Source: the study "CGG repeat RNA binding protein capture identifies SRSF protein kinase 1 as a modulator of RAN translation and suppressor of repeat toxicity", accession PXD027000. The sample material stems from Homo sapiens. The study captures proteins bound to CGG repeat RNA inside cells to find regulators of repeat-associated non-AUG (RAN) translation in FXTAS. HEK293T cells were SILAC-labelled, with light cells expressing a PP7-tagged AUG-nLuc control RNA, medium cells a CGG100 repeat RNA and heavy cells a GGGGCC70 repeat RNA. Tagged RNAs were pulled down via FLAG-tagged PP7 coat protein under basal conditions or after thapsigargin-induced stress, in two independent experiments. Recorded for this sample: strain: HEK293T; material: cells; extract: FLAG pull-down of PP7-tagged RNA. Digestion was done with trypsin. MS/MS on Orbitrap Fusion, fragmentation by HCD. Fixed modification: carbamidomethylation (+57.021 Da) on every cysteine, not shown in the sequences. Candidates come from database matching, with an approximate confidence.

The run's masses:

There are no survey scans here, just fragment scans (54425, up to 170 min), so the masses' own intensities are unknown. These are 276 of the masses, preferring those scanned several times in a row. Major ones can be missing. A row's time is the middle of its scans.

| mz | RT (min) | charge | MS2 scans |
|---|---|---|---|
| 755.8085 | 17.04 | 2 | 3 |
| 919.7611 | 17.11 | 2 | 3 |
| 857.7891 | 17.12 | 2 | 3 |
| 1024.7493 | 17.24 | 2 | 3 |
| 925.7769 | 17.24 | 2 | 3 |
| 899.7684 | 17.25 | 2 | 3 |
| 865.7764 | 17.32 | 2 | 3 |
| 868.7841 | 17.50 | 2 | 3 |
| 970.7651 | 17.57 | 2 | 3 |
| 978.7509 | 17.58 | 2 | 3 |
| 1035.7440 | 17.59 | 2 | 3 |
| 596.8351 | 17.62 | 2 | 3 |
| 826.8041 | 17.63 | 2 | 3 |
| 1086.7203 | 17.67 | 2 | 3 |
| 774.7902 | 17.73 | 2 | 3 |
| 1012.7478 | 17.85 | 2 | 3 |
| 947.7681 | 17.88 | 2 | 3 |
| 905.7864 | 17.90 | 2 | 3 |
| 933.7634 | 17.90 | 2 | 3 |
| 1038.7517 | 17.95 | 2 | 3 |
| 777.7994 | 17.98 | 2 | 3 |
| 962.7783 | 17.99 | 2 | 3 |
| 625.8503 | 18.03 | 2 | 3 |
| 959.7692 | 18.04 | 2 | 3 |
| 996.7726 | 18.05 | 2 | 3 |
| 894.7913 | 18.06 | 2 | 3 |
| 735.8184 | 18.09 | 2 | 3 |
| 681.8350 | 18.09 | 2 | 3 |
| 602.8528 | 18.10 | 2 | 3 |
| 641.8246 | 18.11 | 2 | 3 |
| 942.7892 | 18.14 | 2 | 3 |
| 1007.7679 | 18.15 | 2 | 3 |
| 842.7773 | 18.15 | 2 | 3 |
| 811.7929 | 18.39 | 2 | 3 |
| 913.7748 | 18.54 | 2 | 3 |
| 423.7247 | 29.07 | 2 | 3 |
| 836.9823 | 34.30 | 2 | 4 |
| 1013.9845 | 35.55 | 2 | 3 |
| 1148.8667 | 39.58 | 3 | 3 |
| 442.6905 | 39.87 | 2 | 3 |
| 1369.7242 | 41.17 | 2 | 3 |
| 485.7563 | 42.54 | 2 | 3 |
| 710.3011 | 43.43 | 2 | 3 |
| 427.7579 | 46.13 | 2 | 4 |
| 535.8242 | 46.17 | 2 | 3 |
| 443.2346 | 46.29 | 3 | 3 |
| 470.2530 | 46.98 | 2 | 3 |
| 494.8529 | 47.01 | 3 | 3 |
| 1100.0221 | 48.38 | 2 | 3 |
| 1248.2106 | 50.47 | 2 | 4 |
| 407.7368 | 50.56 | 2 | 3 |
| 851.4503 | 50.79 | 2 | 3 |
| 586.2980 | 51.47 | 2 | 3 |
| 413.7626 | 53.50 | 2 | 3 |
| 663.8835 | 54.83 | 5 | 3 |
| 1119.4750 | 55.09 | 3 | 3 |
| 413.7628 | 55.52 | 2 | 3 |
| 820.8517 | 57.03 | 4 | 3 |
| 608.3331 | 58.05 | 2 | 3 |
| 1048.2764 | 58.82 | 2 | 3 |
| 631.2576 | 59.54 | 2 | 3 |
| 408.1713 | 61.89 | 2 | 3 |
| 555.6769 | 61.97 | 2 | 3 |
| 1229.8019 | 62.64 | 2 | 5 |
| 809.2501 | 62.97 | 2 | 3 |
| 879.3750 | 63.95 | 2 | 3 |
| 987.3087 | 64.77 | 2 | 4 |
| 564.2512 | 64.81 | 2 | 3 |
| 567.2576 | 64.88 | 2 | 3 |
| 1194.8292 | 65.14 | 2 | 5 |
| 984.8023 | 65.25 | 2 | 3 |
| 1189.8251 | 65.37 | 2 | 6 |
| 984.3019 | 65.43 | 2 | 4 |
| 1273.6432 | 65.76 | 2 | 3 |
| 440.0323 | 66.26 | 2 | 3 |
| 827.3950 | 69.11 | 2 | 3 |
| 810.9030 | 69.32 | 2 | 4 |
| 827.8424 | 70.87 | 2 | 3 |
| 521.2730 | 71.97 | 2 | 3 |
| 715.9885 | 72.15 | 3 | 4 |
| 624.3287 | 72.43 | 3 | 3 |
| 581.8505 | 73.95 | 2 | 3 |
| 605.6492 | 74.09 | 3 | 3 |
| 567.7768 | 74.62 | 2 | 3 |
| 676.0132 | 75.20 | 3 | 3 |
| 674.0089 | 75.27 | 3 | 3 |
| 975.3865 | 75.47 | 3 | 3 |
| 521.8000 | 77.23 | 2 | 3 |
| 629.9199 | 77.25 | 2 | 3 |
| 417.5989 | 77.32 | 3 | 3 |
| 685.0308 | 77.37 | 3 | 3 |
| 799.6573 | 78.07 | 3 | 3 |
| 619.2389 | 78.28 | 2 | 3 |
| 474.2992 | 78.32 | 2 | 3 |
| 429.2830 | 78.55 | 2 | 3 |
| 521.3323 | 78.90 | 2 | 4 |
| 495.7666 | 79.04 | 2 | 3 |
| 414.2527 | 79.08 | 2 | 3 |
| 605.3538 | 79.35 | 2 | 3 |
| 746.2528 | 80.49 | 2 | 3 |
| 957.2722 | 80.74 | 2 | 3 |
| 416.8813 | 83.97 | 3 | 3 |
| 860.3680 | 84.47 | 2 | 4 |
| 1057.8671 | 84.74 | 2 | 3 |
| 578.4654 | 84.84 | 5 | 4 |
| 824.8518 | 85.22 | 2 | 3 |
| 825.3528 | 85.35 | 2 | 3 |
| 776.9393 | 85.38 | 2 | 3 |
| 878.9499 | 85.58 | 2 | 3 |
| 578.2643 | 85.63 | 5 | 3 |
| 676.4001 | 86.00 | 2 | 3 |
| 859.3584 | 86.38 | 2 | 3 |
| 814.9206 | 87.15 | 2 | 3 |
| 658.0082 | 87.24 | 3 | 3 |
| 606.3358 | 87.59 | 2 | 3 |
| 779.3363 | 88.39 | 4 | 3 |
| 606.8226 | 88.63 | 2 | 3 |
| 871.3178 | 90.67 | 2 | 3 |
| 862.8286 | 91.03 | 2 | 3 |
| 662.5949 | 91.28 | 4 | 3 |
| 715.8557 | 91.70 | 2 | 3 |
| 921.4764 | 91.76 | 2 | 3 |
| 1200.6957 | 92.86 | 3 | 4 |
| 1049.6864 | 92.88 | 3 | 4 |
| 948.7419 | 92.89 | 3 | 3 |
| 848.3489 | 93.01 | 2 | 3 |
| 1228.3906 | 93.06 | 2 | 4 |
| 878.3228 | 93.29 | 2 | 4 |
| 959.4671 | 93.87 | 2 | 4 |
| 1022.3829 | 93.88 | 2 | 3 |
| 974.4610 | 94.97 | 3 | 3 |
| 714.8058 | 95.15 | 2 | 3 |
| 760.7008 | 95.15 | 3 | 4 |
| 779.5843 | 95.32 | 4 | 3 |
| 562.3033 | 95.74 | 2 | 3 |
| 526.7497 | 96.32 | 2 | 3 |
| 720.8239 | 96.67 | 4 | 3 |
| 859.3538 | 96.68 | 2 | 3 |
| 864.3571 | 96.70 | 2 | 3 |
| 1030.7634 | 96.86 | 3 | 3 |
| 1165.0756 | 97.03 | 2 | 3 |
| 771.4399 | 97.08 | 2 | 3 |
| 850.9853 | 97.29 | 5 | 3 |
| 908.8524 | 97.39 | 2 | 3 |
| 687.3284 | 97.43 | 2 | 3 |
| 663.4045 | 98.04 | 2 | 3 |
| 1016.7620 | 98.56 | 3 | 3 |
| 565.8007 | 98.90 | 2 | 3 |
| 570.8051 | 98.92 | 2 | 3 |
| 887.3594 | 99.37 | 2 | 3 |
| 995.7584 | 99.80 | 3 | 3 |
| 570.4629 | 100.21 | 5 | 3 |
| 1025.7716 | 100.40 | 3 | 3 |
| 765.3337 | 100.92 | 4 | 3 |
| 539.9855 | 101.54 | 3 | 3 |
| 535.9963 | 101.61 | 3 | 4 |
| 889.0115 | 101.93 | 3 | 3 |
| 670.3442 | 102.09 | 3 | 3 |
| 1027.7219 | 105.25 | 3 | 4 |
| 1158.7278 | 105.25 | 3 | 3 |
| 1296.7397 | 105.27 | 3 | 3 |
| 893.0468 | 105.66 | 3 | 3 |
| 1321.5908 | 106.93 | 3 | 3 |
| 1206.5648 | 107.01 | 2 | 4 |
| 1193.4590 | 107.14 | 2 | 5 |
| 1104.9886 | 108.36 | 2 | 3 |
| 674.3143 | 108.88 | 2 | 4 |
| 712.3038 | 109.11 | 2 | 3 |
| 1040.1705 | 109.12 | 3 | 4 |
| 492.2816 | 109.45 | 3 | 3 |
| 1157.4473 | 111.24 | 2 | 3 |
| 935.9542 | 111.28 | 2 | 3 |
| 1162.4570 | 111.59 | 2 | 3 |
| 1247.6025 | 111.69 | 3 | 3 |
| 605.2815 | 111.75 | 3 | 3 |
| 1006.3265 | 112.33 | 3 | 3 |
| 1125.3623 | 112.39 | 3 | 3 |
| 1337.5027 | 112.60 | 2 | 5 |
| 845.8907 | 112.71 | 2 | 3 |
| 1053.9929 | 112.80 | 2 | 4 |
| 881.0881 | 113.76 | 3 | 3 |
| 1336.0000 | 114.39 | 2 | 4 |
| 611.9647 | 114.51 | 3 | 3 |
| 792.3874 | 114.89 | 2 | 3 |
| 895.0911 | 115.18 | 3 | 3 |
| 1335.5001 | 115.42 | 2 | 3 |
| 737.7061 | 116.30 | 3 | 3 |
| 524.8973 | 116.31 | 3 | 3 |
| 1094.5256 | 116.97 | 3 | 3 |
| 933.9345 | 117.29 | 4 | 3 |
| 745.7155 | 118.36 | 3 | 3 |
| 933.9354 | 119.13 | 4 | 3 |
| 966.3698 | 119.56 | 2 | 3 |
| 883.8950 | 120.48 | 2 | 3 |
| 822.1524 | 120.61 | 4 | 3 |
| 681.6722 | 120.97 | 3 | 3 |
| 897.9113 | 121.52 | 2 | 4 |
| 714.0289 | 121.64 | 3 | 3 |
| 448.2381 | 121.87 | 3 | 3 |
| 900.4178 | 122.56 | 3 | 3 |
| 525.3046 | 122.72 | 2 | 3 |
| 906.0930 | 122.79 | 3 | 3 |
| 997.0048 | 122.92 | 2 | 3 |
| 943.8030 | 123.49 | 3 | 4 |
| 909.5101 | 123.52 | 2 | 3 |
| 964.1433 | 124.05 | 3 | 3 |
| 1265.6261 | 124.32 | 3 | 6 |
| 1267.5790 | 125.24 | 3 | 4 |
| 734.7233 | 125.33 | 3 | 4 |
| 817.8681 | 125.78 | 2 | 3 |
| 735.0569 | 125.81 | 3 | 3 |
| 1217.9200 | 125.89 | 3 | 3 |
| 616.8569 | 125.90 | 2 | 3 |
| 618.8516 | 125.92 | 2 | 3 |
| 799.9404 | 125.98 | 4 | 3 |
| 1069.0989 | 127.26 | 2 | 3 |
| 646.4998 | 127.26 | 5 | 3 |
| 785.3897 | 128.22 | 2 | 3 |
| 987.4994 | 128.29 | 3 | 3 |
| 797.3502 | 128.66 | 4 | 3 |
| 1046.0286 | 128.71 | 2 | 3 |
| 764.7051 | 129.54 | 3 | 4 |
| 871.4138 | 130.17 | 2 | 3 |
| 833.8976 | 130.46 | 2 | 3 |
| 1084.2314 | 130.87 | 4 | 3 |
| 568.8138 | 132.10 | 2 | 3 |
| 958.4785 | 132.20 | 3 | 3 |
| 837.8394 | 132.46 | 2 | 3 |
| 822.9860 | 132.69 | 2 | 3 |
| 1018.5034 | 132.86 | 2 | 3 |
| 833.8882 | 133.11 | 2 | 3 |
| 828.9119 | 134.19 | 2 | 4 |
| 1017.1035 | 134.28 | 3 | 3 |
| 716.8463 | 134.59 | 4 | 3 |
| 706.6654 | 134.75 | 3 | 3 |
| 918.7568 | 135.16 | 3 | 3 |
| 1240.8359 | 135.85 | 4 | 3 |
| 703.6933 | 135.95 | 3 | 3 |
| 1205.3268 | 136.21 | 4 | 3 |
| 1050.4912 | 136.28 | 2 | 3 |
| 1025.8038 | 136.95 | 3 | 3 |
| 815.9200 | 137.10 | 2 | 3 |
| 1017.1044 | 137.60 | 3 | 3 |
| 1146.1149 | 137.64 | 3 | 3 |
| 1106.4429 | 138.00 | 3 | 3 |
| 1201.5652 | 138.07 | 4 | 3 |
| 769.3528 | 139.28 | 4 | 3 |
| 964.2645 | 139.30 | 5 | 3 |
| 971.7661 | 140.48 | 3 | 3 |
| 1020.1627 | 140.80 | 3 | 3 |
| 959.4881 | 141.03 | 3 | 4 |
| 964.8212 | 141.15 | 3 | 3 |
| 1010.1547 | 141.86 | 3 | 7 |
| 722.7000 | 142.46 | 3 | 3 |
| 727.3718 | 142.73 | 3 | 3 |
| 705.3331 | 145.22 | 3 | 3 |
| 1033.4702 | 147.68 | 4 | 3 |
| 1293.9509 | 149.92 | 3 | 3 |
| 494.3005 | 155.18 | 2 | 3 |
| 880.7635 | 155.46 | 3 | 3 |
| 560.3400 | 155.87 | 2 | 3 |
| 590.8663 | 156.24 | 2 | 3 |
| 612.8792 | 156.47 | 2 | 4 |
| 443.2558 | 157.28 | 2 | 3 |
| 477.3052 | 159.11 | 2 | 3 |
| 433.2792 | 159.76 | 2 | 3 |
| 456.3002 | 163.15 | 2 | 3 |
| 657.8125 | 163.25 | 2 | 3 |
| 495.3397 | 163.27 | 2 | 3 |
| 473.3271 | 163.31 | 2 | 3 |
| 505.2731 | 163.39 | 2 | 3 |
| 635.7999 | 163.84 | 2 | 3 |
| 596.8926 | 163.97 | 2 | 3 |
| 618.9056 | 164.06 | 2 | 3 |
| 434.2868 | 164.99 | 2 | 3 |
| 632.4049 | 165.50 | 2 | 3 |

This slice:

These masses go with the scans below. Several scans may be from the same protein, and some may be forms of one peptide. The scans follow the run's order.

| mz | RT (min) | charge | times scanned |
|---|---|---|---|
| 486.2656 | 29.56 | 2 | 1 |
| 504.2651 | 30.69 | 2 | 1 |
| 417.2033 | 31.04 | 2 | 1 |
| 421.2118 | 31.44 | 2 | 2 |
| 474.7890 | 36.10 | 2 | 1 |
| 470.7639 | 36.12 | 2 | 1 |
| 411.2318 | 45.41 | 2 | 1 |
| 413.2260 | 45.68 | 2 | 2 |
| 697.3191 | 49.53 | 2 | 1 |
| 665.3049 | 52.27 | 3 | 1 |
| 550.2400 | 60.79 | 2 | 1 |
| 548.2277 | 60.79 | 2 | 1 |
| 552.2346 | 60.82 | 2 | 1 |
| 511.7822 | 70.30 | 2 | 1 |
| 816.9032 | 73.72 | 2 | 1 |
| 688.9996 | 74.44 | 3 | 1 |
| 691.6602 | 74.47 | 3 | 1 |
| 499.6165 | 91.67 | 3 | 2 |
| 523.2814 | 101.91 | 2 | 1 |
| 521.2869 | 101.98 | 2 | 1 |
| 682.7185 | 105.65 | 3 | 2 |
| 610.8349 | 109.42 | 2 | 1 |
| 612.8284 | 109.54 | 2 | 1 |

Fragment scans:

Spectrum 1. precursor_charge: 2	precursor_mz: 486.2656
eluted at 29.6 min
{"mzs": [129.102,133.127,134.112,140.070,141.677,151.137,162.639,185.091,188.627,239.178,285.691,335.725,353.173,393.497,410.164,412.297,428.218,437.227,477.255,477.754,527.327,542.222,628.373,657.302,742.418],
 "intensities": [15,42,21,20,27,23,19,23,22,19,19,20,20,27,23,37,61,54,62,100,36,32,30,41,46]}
Fragment annotation: y1 151.137, y3 412.297, y4 527.327, y5 628.373, y6 742.418, y1-H2O 133.127, y1-NH3 134.112, b5-H2O 542.222, p-H2O^2+ 477.255, p-NH3^2+ 477.754
Hits:
1. QTNTDK(+4.03)EK(+4.03), near certain, 99%

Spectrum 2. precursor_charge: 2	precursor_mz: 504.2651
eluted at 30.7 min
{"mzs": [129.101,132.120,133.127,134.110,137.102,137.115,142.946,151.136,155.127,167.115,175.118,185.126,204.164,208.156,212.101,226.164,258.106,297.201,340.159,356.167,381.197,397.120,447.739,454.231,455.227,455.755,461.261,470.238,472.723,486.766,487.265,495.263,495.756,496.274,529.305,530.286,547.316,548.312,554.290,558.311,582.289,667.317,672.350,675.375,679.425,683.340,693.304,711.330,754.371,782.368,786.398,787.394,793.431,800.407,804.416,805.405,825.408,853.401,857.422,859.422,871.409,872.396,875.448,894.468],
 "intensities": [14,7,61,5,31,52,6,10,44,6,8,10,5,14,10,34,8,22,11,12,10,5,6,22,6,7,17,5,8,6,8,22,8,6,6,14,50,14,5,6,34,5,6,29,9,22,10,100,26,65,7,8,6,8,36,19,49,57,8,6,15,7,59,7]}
Fragment annotation: y1 155.127, y2 226.164, y3 297.201, y6 683.340, b4 454.231, b5 582.289, b6 711.330, b6^2+ 356.167, b7 782.368, b8 853.401, y1-H2O 137.115, a5 554.290, a7 754.371, a8 825.408, p-H2O^2+ 495.263, p-NH3^2+ 495.756
Hits:
1. R(+10.01)GTEQEAAK(+8.01), near certain, 99%

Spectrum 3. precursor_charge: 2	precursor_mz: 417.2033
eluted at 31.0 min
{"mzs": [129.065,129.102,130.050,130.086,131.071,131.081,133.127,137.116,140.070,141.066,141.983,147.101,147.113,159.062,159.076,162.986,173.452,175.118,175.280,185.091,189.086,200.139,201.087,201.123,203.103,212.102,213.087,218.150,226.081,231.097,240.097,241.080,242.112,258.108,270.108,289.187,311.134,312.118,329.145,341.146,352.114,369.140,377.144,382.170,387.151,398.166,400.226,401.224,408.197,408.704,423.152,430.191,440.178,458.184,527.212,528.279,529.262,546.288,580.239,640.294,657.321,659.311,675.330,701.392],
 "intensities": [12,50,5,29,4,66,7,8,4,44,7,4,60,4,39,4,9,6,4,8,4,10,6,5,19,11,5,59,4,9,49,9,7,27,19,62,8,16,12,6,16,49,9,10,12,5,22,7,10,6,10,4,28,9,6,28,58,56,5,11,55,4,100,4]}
Fragment annotation: y1 147.113, y2 218.150, y3 289.187, y5 546.288, y6 675.330, b2 159.076, y1-H2O 129.102, y1-NH3 130.086, y2-H2O 200.139, y2-NH3 201.123, y5-H2O 528.279, y5-NH3 529.262, y6-H2O 657.321, b2-H2O 141.066, b3-H2O 270.108, b4-H2O 398.166, b5-H2O 527.212, a2 131.081, p-H2O^2+ 408.197, internal EA 201.087, internal TE-CO 203.103, internal TE-H2O 213.087, internal TE 231.097, internal EQ-H2O 240.097, internal EQ 258.108, internal QEA-H2O 311.134, internal QEA 329.145, internal EQE-H2O 369.140, internal EQE 387.151, internal EQEA 458.184
Hits:
1. GTEQEAAK, very likely, 95%

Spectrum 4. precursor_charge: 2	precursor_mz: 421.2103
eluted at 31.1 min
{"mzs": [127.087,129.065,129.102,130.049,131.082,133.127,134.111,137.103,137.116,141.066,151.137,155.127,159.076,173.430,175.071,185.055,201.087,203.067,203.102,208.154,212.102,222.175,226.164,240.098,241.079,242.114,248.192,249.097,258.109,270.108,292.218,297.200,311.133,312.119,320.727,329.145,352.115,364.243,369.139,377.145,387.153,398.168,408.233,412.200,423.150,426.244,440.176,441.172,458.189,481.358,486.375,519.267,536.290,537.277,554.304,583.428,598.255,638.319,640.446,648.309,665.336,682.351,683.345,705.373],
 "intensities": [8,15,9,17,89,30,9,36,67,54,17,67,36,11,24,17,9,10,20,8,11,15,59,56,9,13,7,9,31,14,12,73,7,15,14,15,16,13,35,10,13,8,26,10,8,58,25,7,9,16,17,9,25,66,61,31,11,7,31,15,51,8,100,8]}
Compared with scan 3, this peptide measures about 8.01 Da heavier. Shared peaks include scan 3's b2. Shifted by that mass: that scan's y1 to 155.127, y2 to 226.164, y3 to 297.200, y5 to 554.304, y6 to 683.345.
Fragment annotation: y1 155.127, y2 226.164, y3 297.200, y4 426.244, y5 554.304, y6 683.345, b2 159.076, y1-H2O 137.116, y2-H2O 208.154, y4-H2O 408.233, y5-H2O 536.290, y5-NH3 537.277, y6-H2O 665.336, b2-H2O 141.066, b3-H2O 270.108, b4-H2O 398.168, a2 131.082, internal EA 201.087, internal EQ-H2O 240.098, internal EQ 258.109, internal QEA-H2O 311.133, internal QEA 329.145, internal EQE-H2O 369.139, internal EQE 387.153, internal EQEA 458.189
Hits:
1. GTEQEAAK(+8.01), near certain, 99%

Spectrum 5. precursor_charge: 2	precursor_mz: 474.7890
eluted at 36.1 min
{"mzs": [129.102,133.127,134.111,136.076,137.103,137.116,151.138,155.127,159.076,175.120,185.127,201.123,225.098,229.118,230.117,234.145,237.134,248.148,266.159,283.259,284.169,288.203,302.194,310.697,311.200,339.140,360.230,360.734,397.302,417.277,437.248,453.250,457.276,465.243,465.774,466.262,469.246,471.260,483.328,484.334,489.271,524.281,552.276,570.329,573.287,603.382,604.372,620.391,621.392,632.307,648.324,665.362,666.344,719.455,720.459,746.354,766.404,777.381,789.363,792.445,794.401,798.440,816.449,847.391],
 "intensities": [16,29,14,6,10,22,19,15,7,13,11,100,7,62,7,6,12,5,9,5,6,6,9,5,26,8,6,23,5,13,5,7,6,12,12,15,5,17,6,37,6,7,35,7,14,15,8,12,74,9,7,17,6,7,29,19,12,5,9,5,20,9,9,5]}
Fragment annotation: y1 151.138, y2 283.259, y3 397.302, y4 484.334, y5 621.392, y5^2+ 311.200, y6 720.459, y6^2+ 360.734, y7^2+ 417.277, b2 229.118, b4 465.243, b5 552.276, b7 798.440, y1-H2O 133.127, y1-NH3 134.111, y5-H2O 603.382, y5-NH3 604.372, y5-H2O^2+ 302.194, a2 201.123, a4 437.248, a5 524.281, internal HS 225.098, internal VH 237.134, internal HSN 339.140, internal HSNK(+4.03) 471.260
Hits:
1. DLVHSNK(+4.03)K(+4.03), near certain, 99%

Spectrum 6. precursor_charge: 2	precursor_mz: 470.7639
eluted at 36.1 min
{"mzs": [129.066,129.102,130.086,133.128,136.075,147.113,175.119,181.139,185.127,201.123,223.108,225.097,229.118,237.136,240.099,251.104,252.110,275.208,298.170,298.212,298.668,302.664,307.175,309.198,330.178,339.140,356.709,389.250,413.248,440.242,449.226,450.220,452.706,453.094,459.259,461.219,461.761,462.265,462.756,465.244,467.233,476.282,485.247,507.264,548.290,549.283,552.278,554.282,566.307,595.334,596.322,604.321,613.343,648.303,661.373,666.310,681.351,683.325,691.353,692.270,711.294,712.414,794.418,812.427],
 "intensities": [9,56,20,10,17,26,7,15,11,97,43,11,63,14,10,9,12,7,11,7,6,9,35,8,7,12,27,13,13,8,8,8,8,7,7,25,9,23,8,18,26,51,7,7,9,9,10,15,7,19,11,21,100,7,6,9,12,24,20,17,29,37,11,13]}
Relative to scan 5, the neutral mass is about 8.05 Da lighter. Shared peaks include scan 5's b2, b4 and b5. Shifted by that mass, divided by the ion's charge: that scan's y2 to 275.208, y3 to 389.250, y4 to 476.282, y5 to 613.343, y5^2+ to 307.175.
Fragment annotation: y1 147.113, y2 275.208, y3 389.250, y4 476.282, y5 613.343, y5^2+ 307.175, y6 712.414, y6^2+ 356.709, y7^2+ 413.248, b2 229.118, b4 465.244, b5 552.278, b7 794.418, y1-H2O 129.102, y1-NH3 130.086, y4-NH3 459.259, y5-H2O 595.334, y5-NH3 596.322, y5-H2O^2+ 298.170, b6-H2O 648.303, a2 201.123, p-H2O^2+ 461.761, internal HS 225.097, internal VH 237.136, internal SNK 330.178, internal HSN 339.140, internal HSNK 467.233
Hits:
1. DLVHSNKK, near certain, 99%

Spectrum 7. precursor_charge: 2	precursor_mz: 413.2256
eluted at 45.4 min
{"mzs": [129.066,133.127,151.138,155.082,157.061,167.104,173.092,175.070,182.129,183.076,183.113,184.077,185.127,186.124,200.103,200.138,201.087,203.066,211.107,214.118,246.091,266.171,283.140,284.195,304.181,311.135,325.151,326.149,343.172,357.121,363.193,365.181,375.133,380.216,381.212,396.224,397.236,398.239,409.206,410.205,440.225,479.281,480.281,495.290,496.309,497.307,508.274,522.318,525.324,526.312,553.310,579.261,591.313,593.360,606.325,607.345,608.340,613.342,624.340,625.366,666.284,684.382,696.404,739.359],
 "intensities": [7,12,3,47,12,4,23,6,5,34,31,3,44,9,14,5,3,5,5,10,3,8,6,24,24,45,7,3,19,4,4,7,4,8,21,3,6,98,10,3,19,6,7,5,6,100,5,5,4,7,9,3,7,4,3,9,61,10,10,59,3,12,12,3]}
Fragment annotation: y1 185.127, y2 284.195, y3 398.239, y4 497.307, y5 625.366, y6 696.404, b2 201.087, y3-NH3 381.212, y4-NH3 480.281, y5-NH3 608.340, b2-H2O 183.076, b3-H2O 311.135, b4-H2O 410.205, a2 173.092, internal VN-CO 186.124, internal AQ 200.103, internal VN 214.118
Hits:
1. EAQVNVR(+10.01), near certain, 99%

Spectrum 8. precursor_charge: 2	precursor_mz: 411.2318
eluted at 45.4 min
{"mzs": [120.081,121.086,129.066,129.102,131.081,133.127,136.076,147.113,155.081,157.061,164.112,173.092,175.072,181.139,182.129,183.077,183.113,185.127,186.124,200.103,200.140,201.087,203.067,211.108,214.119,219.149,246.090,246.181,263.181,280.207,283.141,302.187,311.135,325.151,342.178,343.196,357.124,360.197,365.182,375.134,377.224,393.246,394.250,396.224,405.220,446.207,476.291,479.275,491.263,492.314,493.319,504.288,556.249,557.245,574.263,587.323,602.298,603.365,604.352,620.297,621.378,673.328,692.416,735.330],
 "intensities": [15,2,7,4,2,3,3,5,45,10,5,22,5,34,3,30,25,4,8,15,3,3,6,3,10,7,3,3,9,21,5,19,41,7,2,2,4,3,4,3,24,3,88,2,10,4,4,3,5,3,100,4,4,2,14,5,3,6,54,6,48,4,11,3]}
Relative to scan 7, the neutral mass is about 3.99 Da lighter. Recurring here: scan 7's b2. Shifted by that mass: scan 7's y1 to 181.139, y2 to 280.207, y3 to 394.250, y4 to 493.319, y5 to 621.378.
Fragment annotation: y1 181.139, y2 280.207, y3 394.250, y4 493.319, y5 621.378, y6 692.416, b2 201.087, y1-NH3 164.112, y2-NH3 263.181, y3-NH3 377.224, y4-NH3 476.291, y5-NH3 604.352, b2-H2O 183.077, b3-H2O 311.135, a2 173.092, internal VN-CO 186.124, internal AQ 200.103, internal VN 214.119, internal QVN 342.178
Hits:
1. EAQVNVR(+6.02), near certain, 99%

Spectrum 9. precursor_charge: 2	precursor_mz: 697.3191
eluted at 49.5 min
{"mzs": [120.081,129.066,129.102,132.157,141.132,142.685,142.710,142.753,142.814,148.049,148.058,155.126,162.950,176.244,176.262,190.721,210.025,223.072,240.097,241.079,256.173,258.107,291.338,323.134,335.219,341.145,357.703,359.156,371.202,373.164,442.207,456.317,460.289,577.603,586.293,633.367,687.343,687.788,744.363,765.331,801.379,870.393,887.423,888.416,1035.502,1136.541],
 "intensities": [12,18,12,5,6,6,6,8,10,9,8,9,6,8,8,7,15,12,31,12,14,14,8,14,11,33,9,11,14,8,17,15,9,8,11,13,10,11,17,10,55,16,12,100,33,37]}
Fragment annotation: y1 155.126, y2 256.173, y3 371.202, y5 586.293, y6 687.343, y7 744.363, y8 801.379, y9 888.416, y10 1035.502, y11 1136.541, b2 258.107, b3 359.156, y9-H2O 870.393, b2-H2O 240.097, b2-NH3 241.079, b3-H2O 341.145, immonium F 120.081
Hits:
1. EQTFSGGTSQDTK(+8.01), near certain, 99%

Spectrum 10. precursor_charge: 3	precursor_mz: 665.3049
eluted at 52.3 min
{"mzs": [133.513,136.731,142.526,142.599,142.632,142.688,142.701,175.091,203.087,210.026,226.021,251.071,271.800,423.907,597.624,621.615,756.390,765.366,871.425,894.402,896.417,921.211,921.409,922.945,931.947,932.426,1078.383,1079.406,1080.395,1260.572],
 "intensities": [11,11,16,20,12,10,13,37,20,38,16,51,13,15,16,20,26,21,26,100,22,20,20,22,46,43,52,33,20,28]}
Fragment annotation: y6 756.390, y7 871.425, y10 1260.572, y12^2+ 765.366, y14^2+ 896.417, y15^2+ 931.947, b2 203.087, y15-H2O^2+ 922.945, a2 175.091
Hits:
1. MADFHK(+4.03)EEMDDQDK(+4.03)DK(+4.03), very likely, 90%

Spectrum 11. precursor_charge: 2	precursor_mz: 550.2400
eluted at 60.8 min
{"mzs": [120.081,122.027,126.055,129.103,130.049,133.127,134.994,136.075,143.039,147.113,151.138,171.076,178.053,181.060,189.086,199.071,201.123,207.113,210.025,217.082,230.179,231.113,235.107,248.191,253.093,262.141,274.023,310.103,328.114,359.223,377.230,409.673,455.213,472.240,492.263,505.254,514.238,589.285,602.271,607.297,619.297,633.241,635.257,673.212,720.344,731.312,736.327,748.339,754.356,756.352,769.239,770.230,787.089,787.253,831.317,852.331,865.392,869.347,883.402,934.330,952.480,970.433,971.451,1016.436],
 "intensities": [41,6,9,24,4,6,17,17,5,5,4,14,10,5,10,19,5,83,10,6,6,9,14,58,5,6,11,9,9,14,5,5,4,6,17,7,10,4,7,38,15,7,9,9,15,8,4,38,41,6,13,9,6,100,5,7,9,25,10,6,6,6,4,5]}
Fragment annotation: y1 151.138, y2 248.191, y3 377.230, y4 492.263, y5 607.297, y6 754.356, y7 883.402, y8 970.433, b2 217.082, y1-H2O 133.127, y2-H2O 230.179, y3-H2O 359.223, y5-H2O 589.285, y7-H2O 865.392, b2-H2O 199.071, b3-H2O 328.114, a2 189.086, immonium F 120.081
Hits:
1. ESEFDDEPK(+4.03), near certain, 99%

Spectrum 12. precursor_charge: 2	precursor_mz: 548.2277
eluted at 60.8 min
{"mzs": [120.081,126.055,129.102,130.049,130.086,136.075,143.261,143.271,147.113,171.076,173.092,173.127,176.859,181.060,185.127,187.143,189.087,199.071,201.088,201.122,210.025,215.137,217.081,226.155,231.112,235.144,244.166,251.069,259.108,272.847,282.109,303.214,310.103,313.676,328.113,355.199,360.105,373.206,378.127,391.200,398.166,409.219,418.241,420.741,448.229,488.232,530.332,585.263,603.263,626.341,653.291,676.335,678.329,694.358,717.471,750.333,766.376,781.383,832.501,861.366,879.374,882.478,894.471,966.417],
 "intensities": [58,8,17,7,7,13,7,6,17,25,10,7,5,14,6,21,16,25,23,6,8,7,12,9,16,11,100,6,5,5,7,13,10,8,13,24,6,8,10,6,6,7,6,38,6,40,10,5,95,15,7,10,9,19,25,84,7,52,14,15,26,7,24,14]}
Against scan 11, the neutral mass is about 4.02 Da lighter. Recurring here: that scan's b2. Moved by the same mass: that scan's y1 to 147.113, y2 to 244.166, y3 to 373.206, y4 to 488.232, y5 to 603.263.
Fragment annotation: y1 147.113, y2 244.166, y3 373.206, y4 488.232, y5 603.263, y6 750.333, y7 879.374, y8 966.417, b2 217.081, y1-H2O 129.102, y1-NH3 130.086, y2-H2O 226.155, y3-H2O 355.199, y7-H2O 861.366, b2-H2O 199.071, b3-H2O 328.113, a2 189.087, internal DDE 360.105, internal FDD 378.127, immonium F 120.081
Hits:
1. ESEFDDEPK, near certain, 99%

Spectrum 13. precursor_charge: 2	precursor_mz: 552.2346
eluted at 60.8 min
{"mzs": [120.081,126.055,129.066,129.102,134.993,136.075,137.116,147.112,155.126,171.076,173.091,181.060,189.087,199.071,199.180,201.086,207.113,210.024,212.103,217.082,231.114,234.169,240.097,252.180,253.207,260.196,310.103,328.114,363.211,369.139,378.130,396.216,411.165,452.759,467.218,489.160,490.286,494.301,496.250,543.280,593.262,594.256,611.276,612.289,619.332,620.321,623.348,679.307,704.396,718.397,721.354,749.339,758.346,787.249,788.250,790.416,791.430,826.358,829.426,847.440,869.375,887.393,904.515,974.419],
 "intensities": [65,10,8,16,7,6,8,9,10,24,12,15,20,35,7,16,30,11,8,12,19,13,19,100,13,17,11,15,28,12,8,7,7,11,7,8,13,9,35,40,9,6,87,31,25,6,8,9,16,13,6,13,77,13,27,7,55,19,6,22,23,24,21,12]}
Against scan 12, the neutral mass is about 8.01 Da heavier. The peaks in common include scan 12's b2. Moved by the same mass: scan 12's y1 to 155.126, y2 to 252.180, y4 to 496.250, y5 to 611.276, y6 to 758.346.
Fragment annotation: y1 155.126, y2 252.180, y4 496.250, y5 611.276, y6 758.346, y7 887.393, y8 974.419, b2 217.082, y1-H2O 137.116, y2-H2O 234.169, y3-H2O 363.211, y5-H2O 593.262, y7-H2O 869.375, b2-H2O 199.071, b3-H2O 328.114, a2 189.087, internal FDD 378.130, immonium F 120.081
Hits:
1. ESEFDDEPK(+8.01), near certain, 99%

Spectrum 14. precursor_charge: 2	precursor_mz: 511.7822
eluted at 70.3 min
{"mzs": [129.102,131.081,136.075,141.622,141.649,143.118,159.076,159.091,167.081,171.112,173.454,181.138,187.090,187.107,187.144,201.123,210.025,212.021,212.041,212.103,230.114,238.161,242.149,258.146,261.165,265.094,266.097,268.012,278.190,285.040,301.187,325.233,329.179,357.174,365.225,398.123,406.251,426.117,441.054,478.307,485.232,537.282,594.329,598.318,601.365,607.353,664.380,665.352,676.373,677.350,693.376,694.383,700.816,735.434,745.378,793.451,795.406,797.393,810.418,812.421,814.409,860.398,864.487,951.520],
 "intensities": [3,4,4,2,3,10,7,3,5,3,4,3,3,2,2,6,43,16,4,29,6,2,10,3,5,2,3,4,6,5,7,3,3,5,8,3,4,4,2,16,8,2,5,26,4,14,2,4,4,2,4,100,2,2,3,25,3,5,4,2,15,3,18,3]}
Fragment annotation: y1 181.138, y2 278.190, y3 365.225, y4 478.307, y5 607.353, y6 694.383, y7 793.451, y8 864.487, y9 951.520, b2 159.076, b3 230.114, b4 329.179, b8 745.378, y2-NH3 261.165, y6-H2O 676.373, y6-NH3 677.350, b3-H2O 212.103, a2 131.081, a4 301.187, internal AV-CO 143.118, internal AV 171.112, internal VS 187.107, internal LS 201.123, internal SAV 258.146
Hits:
1. ASAVSELSPR(+6.02), near certain, 99%

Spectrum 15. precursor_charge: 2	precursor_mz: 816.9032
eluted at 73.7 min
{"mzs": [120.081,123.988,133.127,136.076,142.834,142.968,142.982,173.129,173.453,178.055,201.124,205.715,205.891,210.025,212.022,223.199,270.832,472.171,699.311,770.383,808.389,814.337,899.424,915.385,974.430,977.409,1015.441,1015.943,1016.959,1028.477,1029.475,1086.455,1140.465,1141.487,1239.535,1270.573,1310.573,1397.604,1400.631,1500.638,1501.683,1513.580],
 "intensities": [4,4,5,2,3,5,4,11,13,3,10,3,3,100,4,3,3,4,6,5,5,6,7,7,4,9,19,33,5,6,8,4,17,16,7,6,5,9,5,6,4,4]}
Fragment annotation: y6 770.383, y7 899.424, y8 1028.477, y10 1270.573, p-NH3^2+ 808.389, immonium F 120.081
Hits:
1. K(+4.03)TEELEEESFPER(+6.02), likely, 75%

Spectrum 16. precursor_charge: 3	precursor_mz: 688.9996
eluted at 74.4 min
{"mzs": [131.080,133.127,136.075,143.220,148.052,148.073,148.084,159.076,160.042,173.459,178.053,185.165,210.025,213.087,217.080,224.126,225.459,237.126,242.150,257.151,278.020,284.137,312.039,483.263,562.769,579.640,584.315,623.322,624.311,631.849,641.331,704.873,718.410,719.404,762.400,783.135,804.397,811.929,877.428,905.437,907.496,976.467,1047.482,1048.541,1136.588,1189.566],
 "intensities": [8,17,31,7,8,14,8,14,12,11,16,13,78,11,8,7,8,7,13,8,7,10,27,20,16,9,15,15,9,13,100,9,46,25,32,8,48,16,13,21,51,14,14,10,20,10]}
Fragment annotation: y5 483.263, y6 584.315, y7 641.331, y8 804.397, y9 905.437, y10 976.467, b2 159.076, b8 877.428, y7-H2O 623.322, y7-NH3 624.311, a2 131.080, immonium Y 136.075
Hits:
1. ASESSK(+4.03)PWPDATYGTGSASR(+6.02), very likely, 90%

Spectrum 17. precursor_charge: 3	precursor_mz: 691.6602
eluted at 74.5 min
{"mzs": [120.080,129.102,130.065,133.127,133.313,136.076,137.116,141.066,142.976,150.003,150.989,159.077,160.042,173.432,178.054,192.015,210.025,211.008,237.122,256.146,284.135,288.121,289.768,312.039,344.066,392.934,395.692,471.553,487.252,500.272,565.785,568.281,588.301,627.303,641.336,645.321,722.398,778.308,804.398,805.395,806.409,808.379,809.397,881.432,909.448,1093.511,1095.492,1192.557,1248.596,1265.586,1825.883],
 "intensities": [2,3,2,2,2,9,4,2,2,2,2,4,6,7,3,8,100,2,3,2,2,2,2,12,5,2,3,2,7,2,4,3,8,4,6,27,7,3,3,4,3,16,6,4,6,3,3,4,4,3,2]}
Fragment annotation: y5 487.252, y6 588.301, y7 645.321, y8 808.379, y9 909.448, y11 1095.492, y12 1192.557, y15^2+ 806.409, b2 159.077, b3 288.121, b8 881.432, b10 1093.511, b12 1265.586, y7-H2O 627.303, y8-H2O^2+ 395.692, b2-H2O 141.066, immonium Y 136.076
Hits:
1. ASESSK(+8.01)PWPDATYGTGSASR(+10.01), near certain, 99%

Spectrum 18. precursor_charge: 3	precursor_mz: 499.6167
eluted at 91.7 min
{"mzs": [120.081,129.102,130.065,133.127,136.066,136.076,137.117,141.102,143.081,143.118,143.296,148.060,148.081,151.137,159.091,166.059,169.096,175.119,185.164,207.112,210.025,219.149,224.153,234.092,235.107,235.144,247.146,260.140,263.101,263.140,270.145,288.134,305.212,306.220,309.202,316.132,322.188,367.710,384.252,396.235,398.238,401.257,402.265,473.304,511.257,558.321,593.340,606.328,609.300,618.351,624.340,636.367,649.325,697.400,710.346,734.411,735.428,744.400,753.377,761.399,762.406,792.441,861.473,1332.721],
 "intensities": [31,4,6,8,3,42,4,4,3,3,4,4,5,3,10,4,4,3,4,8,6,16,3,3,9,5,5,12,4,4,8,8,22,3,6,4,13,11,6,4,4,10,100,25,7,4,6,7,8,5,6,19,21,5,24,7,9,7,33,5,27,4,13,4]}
Fragment annotation: y1 151.137, y3 305.212, y4 402.265, y5 473.304, y6 636.367, y7 735.428, b6 649.325, b7 762.406, b8 861.473, y1-H2O 133.127, y4-H2O 384.252, b7-H2O 744.400, a7 734.411, internal AP-CO 141.102, internal AP 169.096, internal YA-CO 207.112, internal YA 235.107, internal VY-CO 235.144, internal VY 263.140, internal WE-CO 288.134, internal WE 316.132, immonium Y 136.076, immonium W 159.091
Hits:
1. SGK(+4.03)WEGLVYAPPGK(+4.03), near certain, 99%

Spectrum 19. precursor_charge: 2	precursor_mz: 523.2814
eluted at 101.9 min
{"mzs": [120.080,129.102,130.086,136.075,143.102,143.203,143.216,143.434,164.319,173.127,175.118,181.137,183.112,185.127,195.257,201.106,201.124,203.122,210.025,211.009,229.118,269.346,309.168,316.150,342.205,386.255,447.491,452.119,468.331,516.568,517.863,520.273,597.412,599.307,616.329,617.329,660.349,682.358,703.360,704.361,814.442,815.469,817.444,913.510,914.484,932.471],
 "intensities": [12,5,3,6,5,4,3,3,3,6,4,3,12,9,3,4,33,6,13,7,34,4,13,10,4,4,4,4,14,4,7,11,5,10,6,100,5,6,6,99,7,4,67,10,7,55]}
Fragment annotation: y1 185.127, y4 520.273, y5 617.329, y5^2+ 309.168, y6 704.361, y7 817.444, y8 932.471, b2 229.118, b3 342.205, a2 201.124, internal DIS 316.150, immonium F 120.080
Hits:
1. IDISPSTFR(+10.01), near certain, 99%

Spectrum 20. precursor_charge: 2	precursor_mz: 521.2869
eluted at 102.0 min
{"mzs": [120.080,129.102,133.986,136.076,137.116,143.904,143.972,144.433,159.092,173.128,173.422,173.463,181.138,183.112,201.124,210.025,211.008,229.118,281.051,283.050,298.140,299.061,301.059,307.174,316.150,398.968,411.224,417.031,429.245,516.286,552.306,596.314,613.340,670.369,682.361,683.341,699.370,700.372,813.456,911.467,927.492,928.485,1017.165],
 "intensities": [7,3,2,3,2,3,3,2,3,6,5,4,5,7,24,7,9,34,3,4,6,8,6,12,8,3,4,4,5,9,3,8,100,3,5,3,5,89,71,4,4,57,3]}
Relative to scan 19, the neutral mass is about 3.99 Da lighter. Recurring here: that scan's b2. Shifted by that mass, divided by the ion's charge: that scan's y1 to 181.138, y4 to 516.286, y5 to 613.340, y5^2+ to 307.174, y6 to 700.372.
Fragment annotation: y1 181.138, y4 516.286, y5 613.340, y5^2+ 307.174, y6 700.372, y7 813.456, y8 928.485, b2 229.118, y5-NH3 596.314, y6-H2O 682.361, y6-NH3 683.341, b4-H2O 411.224, a2 201.124, internal DIS-H2O 298.140, internal DIS 316.150, immonium F 120.080
Hits:
1. IDISPSTFR(+6.02), near certain, 99%

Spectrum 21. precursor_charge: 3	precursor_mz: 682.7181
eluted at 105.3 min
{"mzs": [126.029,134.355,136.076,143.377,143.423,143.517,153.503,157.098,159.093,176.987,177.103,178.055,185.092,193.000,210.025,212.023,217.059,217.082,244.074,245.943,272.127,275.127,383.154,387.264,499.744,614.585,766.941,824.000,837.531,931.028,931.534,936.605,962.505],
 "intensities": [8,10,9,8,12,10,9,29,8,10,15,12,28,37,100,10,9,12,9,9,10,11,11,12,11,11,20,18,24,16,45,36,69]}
Fragment annotation: y3 387.264, y7 837.531, y8 936.605, y13^2+ 766.941, y16^2+ 931.534, b2 185.092, b3 272.127, b4-H2O 383.154, a2 157.098
Hits:
1. SPSELFAQHIVTIVHHVK(+4.03), very likely, 90%

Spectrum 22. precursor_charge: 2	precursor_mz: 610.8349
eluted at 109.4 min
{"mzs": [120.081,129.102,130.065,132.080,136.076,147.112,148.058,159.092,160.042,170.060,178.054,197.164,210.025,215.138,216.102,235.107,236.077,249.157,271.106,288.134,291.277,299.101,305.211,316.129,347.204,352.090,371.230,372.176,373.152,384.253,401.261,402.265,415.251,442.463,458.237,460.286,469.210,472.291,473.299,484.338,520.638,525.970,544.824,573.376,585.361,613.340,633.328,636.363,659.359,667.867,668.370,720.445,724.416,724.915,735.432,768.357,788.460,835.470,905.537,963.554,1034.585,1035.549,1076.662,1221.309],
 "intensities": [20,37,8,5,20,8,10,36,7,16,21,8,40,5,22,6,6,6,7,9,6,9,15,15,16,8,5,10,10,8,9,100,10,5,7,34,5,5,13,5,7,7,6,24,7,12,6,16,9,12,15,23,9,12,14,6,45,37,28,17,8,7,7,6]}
Against scan 18, the neutral mass is about 276.17 Da lighter. Recurring here: scan 18's y3, y4, y5, y6 and y7. Moved by the same mass: scan 18's b6 to 373.152 (b3 here).
Fragment annotation: y3 305.211, y4 402.265, y5 473.299, y6 636.363, y7 735.432, y9 905.537, y10 1034.585, b2 316.129, b3 373.152, y4-H2O 384.253, a2 288.134, immonium Y 136.076, immonium W 159.092
Hits:
1. WEGLVYAPPGK(+4.03), near certain, 99%

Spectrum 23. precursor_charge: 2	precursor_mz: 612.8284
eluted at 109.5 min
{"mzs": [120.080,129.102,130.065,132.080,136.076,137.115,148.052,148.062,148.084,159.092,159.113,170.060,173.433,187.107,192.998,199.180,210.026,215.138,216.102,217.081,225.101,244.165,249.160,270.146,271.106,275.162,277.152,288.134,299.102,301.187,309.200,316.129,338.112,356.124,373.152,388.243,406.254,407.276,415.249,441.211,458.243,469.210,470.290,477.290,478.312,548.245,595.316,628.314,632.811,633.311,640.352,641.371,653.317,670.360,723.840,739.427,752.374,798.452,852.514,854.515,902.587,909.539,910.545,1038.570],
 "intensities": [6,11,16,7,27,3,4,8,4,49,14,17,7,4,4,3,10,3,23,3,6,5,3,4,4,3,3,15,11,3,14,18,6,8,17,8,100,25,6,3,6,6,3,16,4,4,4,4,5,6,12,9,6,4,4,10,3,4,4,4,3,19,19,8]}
Relative to scan 22, this peptide measures about 3.99 Da heavier. Recurring here: that scan's b2 and b3. Shifted by that mass: that scan's y3 to 309.200, y4 to 406.254, y5 to 477.290, y6 to 640.352, y7 to 739.427.
Fragment annotation: y3 309.200, y4 406.254, y5 477.290, y6 640.352, y7 739.427, y8 852.514, y9 909.539, y10 1038.570, b2 316.129, b3 373.152, y1-H2O 137.115, y4-H2O 388.243, a2 288.134, immonium Y 136.076, immonium W 159.092, y9 iso1 910.545
Hits:
1. WEGLVYAPPGK(+8.01), near certain, 99%

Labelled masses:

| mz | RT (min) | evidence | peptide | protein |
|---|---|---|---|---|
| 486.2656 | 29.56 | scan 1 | QTNTDK(+4.03)EK(+4.03) | THRAP3 |
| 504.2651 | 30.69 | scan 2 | R(+10.01)GTEQEAAK(+8.01) | THRAP3 |
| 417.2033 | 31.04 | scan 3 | GTEQEAAK | THRAP3 |
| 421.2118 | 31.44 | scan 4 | GTEQEAAK(+8.01) | THRAP3 |
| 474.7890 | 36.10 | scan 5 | DLVHSNK(+4.03)K(+4.03) | THRAP3 |
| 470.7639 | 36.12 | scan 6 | DLVHSNKK | THRAP3 |
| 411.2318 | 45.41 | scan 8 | EAQVNVR(+6.02) | THRAP3 |
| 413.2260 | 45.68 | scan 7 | EAQVNVR(+10.01) | THRAP3 |
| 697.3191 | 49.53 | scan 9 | EQTFSGGTSQDTK(+8.01) | THRAP3 |
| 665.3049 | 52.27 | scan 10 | MADFHK(+4.03)EEMDDQDK(+4.03)DK(+4.03) | THRAP3 |
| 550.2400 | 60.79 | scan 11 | ESEFDDEPK(+4.03) | THRAP3 |
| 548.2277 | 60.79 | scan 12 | ESEFDDEPK | THRAP3 |
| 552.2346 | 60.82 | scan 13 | ESEFDDEPK(+8.01) | THRAP3 |
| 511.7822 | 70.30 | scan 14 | ASAVSELSPR(+6.02) | THRAP3 |
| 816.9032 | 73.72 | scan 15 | K(+4.03)TEELEEESFPER(+6.02) (uncertain) | THRAP3, if the peptide is right |
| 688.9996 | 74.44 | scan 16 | ASESSK(+4.03)PWPDATYGTGSASR(+6.02) | THRAP3 |
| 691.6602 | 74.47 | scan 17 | ASESSK(+8.01)PWPDATYGTGSASR(+10.01) | THRAP3 |
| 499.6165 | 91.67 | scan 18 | SGK(+4.03)WEGLVYAPPGK(+4.03) | THRAP3 |
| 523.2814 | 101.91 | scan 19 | IDISPSTFR(+10.01) | THRAP3 |
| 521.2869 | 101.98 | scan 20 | IDISPSTFR(+6.02) | THRAP3 |
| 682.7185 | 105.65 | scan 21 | SPSELFAQHIVTIVHHVK(+4.03) | THRAP3 |
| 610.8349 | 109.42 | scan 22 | WEGLVYAPPGK(+4.03) | THRAP3 |
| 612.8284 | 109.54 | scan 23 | WEGLVYAPPGK(+8.01) | THRAP3 |

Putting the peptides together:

- Scans 1, 2, 3, 4, 5, 6, 7, 8, 9, 10, 11, 12, 13, 14, 16, 17, 18, 19, 20, 21, 22 and 23: 14 peptides of Thyroid hormone receptor-associated protein 3 (THRAP3, Q9Y2W1). These scans cover residues 203-245, 364-371, 422-437, 443-451, 468-481, 566-572, 596-603, 622-639, 660-668 and 679-687 of its 955 residues. Scan 15 may belong here too.